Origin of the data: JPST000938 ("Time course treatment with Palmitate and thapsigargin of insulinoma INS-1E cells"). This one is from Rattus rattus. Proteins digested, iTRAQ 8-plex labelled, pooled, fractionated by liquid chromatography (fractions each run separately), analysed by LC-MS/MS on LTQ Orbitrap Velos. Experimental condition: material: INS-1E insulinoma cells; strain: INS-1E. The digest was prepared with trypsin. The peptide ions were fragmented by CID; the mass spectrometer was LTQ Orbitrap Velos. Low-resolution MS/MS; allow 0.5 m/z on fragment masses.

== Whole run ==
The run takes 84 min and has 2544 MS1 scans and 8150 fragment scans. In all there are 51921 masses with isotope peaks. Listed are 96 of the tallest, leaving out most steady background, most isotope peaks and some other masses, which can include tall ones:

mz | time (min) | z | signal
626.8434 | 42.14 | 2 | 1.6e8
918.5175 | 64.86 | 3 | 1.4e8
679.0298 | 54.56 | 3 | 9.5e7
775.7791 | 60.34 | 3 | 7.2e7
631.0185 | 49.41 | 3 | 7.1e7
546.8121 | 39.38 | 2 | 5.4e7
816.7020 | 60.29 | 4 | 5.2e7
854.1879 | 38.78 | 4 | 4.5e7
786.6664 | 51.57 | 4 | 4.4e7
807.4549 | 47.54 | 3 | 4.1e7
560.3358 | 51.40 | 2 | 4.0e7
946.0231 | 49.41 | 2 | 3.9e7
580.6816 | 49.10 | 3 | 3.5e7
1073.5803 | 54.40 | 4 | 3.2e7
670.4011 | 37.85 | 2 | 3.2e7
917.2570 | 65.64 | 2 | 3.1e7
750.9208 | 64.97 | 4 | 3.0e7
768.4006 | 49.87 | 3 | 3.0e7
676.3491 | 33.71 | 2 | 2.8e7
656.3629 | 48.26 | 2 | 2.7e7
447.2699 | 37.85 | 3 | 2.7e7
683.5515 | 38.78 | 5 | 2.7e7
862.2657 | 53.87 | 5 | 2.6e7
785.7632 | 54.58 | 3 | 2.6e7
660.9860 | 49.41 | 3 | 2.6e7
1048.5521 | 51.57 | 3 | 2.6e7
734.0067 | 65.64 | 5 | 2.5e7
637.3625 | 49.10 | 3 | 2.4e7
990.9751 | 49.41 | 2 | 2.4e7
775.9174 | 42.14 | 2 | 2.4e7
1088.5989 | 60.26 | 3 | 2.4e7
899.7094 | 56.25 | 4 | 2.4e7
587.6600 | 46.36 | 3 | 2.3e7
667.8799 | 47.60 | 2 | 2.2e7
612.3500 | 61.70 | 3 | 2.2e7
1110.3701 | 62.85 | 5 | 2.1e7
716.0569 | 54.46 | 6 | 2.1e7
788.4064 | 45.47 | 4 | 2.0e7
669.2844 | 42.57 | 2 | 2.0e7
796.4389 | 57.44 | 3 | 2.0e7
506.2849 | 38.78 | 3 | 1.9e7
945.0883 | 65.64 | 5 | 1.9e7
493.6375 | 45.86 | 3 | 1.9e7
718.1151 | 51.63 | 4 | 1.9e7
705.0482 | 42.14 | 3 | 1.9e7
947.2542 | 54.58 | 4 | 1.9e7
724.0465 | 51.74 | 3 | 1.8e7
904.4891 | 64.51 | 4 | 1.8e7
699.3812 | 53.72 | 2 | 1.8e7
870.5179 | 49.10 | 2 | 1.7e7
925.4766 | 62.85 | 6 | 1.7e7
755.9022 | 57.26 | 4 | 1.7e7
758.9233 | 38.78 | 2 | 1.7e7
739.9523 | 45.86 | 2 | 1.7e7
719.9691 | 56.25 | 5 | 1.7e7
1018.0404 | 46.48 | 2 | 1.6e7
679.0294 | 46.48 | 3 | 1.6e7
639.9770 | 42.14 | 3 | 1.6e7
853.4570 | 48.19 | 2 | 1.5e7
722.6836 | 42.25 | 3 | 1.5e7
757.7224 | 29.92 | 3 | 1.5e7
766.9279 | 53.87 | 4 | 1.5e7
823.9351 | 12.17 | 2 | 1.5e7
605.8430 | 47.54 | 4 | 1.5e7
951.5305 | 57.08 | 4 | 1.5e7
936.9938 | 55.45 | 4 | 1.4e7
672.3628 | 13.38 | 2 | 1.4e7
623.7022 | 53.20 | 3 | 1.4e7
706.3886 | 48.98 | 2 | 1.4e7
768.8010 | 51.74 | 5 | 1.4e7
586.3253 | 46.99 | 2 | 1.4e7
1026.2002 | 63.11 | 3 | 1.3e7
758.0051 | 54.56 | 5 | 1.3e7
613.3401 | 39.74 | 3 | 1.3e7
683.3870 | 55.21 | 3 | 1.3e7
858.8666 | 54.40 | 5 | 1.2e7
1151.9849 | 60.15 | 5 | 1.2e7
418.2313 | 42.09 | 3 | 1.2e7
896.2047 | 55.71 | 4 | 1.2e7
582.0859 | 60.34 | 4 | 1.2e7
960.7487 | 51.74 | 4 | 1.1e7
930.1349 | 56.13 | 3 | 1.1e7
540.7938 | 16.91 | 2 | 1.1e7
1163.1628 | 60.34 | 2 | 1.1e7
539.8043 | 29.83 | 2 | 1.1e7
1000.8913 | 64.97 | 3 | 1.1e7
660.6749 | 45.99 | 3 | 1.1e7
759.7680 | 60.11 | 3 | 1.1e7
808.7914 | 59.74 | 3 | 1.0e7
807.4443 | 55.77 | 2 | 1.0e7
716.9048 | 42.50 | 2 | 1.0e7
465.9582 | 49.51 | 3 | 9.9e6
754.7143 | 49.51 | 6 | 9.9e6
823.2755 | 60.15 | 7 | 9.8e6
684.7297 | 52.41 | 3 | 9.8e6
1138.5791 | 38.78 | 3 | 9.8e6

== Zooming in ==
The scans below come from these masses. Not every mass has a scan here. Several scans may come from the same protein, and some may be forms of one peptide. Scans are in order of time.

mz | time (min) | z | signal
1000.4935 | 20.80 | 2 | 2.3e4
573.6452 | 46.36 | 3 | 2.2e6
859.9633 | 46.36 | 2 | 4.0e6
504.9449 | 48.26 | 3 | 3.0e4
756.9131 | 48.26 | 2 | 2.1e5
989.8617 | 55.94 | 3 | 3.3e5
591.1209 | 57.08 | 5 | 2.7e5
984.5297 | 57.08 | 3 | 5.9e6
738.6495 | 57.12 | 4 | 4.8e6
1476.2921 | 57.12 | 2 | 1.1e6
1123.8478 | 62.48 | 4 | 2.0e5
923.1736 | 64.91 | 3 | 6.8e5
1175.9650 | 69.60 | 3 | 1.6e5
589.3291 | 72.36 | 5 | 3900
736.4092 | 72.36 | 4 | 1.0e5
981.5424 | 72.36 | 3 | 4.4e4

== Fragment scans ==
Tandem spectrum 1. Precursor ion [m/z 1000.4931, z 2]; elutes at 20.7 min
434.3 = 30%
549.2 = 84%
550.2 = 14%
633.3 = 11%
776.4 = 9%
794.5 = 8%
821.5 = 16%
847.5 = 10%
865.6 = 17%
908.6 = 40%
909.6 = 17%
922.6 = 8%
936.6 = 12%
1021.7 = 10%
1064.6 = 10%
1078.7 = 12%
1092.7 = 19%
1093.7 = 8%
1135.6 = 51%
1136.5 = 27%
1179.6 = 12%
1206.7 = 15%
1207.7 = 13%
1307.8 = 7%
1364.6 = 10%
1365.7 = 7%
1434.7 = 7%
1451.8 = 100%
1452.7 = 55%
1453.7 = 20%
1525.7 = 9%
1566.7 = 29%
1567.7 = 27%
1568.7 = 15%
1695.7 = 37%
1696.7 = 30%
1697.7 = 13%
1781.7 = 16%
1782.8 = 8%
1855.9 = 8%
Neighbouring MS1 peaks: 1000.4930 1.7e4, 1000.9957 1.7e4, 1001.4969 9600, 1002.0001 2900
Annotation: y7 at 821.5, y13 at 1566.7, b1 at 434.3, b7 at 1179.6, b9 at 1307.8, y13 iso1 at 1567.7
Leading candidate: [iTRAQ8plex]-EQSVDC[Carbamidomethyl]RAGLEFER 0.55
Protein: Arginyl aminopeptidase like 1 (Rnpepl1, M0RA44, Rattus norvegicus), if the peptide is right

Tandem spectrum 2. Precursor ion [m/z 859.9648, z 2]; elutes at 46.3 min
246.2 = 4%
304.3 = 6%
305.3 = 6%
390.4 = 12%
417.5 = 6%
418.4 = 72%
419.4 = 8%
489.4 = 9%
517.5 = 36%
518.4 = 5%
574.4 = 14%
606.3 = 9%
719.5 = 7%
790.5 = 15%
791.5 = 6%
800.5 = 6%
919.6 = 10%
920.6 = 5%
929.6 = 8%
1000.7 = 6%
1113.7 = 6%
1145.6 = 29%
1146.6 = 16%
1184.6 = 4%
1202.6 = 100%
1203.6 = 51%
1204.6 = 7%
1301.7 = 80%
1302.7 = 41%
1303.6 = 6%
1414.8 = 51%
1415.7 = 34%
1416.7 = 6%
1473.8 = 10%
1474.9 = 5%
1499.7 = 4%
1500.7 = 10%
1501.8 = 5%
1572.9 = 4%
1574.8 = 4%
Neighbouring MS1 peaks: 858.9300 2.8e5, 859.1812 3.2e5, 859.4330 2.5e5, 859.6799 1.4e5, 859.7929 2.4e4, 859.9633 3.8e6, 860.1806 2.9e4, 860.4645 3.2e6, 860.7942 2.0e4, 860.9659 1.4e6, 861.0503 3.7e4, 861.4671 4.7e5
Annotation: y2 at 246.2, y6 at 606.3, y7 at 719.5, y8 at 790.5, y9 at 919.6, y11 at 1145.6, y12 at 1202.6, y13 at 1301.7, b1 at 418.4, b2 at 517.5, b3 at 574.4, b5 at 800.5, b6 at 929.6, b7 at 1000.7, b8 at 1113.7, b12 at 1473.8, y12-H2O at 1184.6, a1 at 390.4, a2 at 489.4, b1 iso1 at 419.4, b2 iso1 at 518.4, y8 iso1 at 791.5, y9 iso1 at 920.6, y11 iso1 at 1146.6, y12 iso1 at 1203.6, y13 iso1 at 1302.7, b12 iso1 at 1474.9
Leading candidate: [iTRAQ8plex]-LVGPEEALSSGEAR 0.99
Protein: Multifunctional procollagen lysine hydroxylase and glycosyltransferase LH3 (Plod3, Q5U367, Rattus norvegicus)

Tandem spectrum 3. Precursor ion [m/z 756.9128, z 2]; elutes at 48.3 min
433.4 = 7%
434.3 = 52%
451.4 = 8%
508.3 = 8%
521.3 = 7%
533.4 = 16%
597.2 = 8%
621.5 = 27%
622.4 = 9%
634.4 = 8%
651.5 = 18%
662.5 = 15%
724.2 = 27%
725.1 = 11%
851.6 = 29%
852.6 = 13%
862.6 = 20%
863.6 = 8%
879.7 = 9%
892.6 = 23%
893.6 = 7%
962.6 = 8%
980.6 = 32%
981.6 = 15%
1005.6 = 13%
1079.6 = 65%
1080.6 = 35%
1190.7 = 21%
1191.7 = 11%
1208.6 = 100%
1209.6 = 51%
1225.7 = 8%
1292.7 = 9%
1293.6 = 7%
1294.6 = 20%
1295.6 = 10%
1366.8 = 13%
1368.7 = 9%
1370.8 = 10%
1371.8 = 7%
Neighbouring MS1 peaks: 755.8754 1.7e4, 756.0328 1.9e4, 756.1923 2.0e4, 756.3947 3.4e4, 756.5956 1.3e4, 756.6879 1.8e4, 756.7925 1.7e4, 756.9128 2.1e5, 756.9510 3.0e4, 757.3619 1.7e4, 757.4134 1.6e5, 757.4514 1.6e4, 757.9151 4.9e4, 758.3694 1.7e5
Annotation: y4 at 508.3, y5 at 621.5, y7 at 851.6, y8 at 980.6, y9 at 1079.6, b1 at 434.3, b2 at 533.4, b3 at 662.5, b5 at 892.6, b6 at 1005.6, b8 at 1225.7, y8-H2O at 962.6, a3 at 634.4, y5 iso1 at 622.4, y7 iso1 at 852.6, b5 iso1 at 893.6, y8 iso1 at 981.6, y9 iso1 at 1080.6
Leading candidate: [iTRAQ8plex]-EVETEIYGLR 0.99
Protein: Ribosomal oxygenase 2 (Riox2, Q8CFC1, Rattus norvegicus)

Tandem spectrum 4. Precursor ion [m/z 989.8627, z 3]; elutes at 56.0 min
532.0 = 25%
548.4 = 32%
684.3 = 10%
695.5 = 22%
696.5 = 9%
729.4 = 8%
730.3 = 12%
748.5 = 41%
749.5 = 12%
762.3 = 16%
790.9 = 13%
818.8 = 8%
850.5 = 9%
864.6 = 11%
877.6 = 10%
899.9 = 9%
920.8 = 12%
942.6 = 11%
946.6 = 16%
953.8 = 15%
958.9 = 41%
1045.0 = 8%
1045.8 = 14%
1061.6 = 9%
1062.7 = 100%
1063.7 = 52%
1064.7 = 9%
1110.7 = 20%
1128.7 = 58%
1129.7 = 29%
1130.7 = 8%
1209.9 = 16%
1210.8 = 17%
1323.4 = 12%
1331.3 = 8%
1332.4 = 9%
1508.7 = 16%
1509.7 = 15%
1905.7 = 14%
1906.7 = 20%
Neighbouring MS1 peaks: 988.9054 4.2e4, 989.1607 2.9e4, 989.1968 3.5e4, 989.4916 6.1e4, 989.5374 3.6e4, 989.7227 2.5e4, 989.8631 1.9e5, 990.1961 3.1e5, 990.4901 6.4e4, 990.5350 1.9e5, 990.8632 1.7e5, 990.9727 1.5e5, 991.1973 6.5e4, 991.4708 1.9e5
Annotation: y2 at 548.4, y3 at 695.5, y7 at 1062.7, y7++ at 532.0, y13++ at 920.8, b4 at 748.5, b6 at 942.6, b8 at 1128.7, b14++ at 953.8, b19++ at 1210.8, b8-H2O or y17++ at 1110.7, y3 iso1 at 696.5, b4 iso1 at 749.5, y7 iso1 at 1063.7, b8 iso1 at 1129.7
Leading candidate: [iTRAQ8plex]-VQTDPPSVP[Oxidation]IC[Carbamidomethyl]DLYPNGVFPK[iTRAQ8plex] 0.35
Protein: Methionine aminopeptidase 2 (Metap2, P38062, Rattus norvegicus), if the peptide is right

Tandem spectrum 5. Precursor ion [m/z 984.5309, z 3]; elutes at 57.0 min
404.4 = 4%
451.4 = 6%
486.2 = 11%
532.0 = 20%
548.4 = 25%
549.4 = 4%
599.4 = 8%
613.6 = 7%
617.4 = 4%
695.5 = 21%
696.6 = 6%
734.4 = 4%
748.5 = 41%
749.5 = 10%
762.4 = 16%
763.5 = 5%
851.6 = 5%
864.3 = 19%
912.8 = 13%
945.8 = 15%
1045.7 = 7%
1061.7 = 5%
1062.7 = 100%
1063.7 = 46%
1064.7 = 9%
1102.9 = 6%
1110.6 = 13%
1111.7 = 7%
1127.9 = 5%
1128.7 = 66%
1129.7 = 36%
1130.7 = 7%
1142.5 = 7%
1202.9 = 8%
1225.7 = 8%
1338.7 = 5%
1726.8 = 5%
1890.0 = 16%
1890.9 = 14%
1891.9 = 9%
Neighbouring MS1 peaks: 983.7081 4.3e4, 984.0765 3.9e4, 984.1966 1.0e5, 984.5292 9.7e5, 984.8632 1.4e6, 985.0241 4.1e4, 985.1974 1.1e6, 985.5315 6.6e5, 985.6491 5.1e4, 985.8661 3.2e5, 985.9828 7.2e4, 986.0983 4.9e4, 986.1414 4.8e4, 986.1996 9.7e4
Annotation: y1 at 451.4, y2 at 548.4, y3 at 695.5, y5 at 851.6, y7 at 1062.7, y7++ at 532.0, y13++ at 912.8, y17++ at 1102.9, b1 at 404.4, b4 at 748.5, b8 at 1128.7, b14 at 1890.0, b14++ at 945.8, b19++ at 1202.9, b8-H2O at 1110.6, y12++ or b13++ at 864.3, y2 iso1 at 549.4, y3 iso1 at 696.6, b4 iso1 at 749.5, y7 iso1 at 1063.7, b8 iso1 at 1129.7, b14 iso1 at 1890.9
Leading candidate: [iTRAQ8plex]-VQTDPPSVPIC[Carbamidomethyl]DLYPNGVFPK[iTRAQ8plex] 0.99
Protein: Methionine aminopeptidase 2 (Metap2, P38062, Rattus norvegicus)

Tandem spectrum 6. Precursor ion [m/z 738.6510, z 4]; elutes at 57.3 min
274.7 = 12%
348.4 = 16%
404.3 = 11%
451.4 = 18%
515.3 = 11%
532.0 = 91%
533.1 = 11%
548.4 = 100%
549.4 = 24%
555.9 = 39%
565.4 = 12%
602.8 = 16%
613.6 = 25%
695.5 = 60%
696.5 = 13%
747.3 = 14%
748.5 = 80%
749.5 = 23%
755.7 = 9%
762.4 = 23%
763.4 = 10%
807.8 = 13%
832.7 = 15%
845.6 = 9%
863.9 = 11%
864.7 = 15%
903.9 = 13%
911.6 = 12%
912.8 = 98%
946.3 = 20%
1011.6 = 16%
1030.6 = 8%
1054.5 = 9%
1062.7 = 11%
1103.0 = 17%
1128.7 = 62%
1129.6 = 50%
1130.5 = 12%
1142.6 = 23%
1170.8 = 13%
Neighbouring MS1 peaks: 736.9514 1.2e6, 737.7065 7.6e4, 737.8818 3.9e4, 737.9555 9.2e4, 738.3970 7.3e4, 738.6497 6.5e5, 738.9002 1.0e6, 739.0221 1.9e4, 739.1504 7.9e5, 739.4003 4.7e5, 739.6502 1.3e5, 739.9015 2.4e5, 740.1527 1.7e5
Same neutral mass as scan 5, at another charge and at about the same time. Recurring here: scan 5's b8, y1, y2, y3, y7, y7++, y13++ and y17++.
Annotation: y1 at 451.4, y2 at 548.4, y2++ at 274.7, y3 at 695.5, y3++ at 348.4, y7 at 1062.7, y7++ at 532.0, y13++ at 912.8, y16++ at 1054.5, y17++ at 1103.0, b1 at 404.3, b4 at 748.5, b5 at 845.6, b8 at 1128.7, b7-H2O at 1011.6, b2-NH3 or b7++ at 515.3, y8++ or b9++ at 613.6, y11++ or b12++ at 807.8, y12++ or b13++ at 863.9, y2 iso1 at 549.4, y3 iso1 at 696.5, b4 iso1 at 749.5, b8 iso1 at 1129.6
Leading candidate: [iTRAQ8plex]-VQTDPPSVPIC[Carbamidomethyl]DLYPNGVFPK[iTRAQ8plex] 0.99
Protein: Methionine aminopeptidase 2 (Metap2, P38062, Rattus norvegicus)

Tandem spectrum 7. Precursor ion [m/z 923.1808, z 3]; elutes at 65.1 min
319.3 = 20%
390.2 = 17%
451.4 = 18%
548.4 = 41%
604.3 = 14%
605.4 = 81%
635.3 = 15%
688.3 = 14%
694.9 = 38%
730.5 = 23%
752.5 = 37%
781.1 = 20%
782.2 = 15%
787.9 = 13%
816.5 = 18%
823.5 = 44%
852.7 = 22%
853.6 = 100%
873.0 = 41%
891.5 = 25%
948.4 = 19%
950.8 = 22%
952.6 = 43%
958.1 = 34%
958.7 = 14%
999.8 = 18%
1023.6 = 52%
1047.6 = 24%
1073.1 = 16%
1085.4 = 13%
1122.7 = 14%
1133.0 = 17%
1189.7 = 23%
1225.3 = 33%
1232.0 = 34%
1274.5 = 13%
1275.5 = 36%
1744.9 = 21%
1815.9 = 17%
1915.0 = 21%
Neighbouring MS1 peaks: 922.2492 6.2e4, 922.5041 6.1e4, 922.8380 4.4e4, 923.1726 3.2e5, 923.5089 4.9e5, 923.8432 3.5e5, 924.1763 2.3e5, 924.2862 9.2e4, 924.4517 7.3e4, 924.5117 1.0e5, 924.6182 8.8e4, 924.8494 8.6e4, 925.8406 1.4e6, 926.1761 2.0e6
Annotation: no ion series assigned
Leading candidate: no reliable match

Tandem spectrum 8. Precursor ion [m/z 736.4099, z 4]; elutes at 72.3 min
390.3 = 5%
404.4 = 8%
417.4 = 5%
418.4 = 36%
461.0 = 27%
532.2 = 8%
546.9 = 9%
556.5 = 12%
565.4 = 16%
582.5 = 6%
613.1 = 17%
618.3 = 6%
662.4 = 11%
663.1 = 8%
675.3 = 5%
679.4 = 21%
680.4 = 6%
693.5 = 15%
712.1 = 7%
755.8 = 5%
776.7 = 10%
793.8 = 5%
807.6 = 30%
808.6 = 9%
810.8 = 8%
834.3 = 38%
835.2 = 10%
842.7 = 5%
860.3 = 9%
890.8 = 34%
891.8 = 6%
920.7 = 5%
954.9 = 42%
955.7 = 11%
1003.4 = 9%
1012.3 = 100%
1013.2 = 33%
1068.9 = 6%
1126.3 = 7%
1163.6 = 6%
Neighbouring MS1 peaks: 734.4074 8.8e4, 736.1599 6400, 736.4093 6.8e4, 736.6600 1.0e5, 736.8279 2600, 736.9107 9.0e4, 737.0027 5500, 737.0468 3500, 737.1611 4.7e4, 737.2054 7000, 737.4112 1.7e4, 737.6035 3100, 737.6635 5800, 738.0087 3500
Annotation: y3 at 417.4, y4 at 532.2, y5 at 679.4, y7++ at 613.1, y9++ at 712.1, y10++ at 776.7, y11++ at 834.3, y12++ at 890.8, y14++ at 954.9, y15++ at 1012.3, y16++ at 1068.9, y19+++ at 842.7, b1 at 418.4, b2 at 565.4, b3 at 693.5, b4 at 807.6, b4++ at 404.4, b5 at 920.7, b5++ at 461.0, b7++ at 546.9, b8 at 1163.6, b12++ at 810.8, b13++ at 860.3, a1 at 390.3, y6++ or y11+++ at 556.5, y8++ or y5-NH3 at 662.4, y5 iso1 at 680.4, b4 iso1 at 808.6
Leading candidate: [iTRAQ8plex]-IFQNLN[Deamidated]GALDEVVLK[iTRAQ8plex]FDQNR 0.90
Protein: Multifunctional procollagen lysine hydroxylase and glycosyltransferase LH3 (Plod3, Q5U367, Rattus norvegicus)

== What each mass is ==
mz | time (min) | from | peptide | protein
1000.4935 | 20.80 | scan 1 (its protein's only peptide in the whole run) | [iTRAQ8plex]-EQSVDC[Carbamidomethyl]RAGLEFER (uncertain) | Rnpepl1, if the peptide is right (rests on one peptide)
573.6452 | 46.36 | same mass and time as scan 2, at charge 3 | [iTRAQ8plex]-LVGPEEALSSGEAR | Plod3
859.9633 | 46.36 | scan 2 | [iTRAQ8plex]-LVGPEEALSSGEAR | Plod3
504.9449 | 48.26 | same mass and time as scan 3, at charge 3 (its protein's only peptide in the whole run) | [iTRAQ8plex]-EVETEIYGLR | Riox2 (rests on one peptide)
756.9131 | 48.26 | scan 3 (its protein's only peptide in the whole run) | [iTRAQ8plex]-EVETEIYGLR | Riox2 (rests on one peptide)
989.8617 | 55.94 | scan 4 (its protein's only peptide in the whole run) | [iTRAQ8plex]-VQTDPPSVP[Oxidation]IC[Carbamidomethyl]DLYPNGVFPK[iTRAQ8plex] (only a guess) | Metap2, if the peptide is right (rests on one peptide)
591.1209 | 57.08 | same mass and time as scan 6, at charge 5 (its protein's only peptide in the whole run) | [iTRAQ8plex]-VQTDPPSVPIC[Carbamidomethyl]DLYPNGVFPK[iTRAQ8plex] | Metap2 (rests on one peptide)
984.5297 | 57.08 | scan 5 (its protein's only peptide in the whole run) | [iTRAQ8plex]-VQTDPPSVPIC[Carbamidomethyl]DLYPNGVFPK[iTRAQ8plex] | Metap2 (rests on one peptide)
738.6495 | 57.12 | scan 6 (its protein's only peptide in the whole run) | [iTRAQ8plex]-VQTDPPSVPIC[Carbamidomethyl]DLYPNGVFPK[iTRAQ8plex] | Metap2 (rests on one peptide)
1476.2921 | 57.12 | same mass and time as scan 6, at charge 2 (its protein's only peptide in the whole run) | [iTRAQ8plex]-VQTDPPSVPIC[Carbamidomethyl]DLYPNGVFPK[iTRAQ8plex] | Metap2 (rests on one peptide)
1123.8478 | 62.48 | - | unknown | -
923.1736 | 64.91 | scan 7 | unknown | -
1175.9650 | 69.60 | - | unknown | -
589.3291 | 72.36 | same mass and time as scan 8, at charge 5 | [iTRAQ8plex]-IFQNLN[Deamidated]GALDEVVLK[iTRAQ8plex]FDQNR | Plod3
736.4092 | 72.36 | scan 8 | [iTRAQ8plex]-IFQNLN[Deamidated]GALDEVVLK[iTRAQ8plex]FDQNR | Plod3
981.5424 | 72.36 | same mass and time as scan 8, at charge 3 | [iTRAQ8plex]-IFQNLN[Deamidated]GALDEVVLK[iTRAQ8plex]FDQNR | Plod3

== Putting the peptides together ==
- Scans 2 and 8: 2 peptides of Multifunctional procollagen lysine hydroxylase and glycosyltransferase LH3 (Plod3, Q5U367, Rattus norvegicus). These scans cover residues 221-240 and 362-375 of its 741 residues.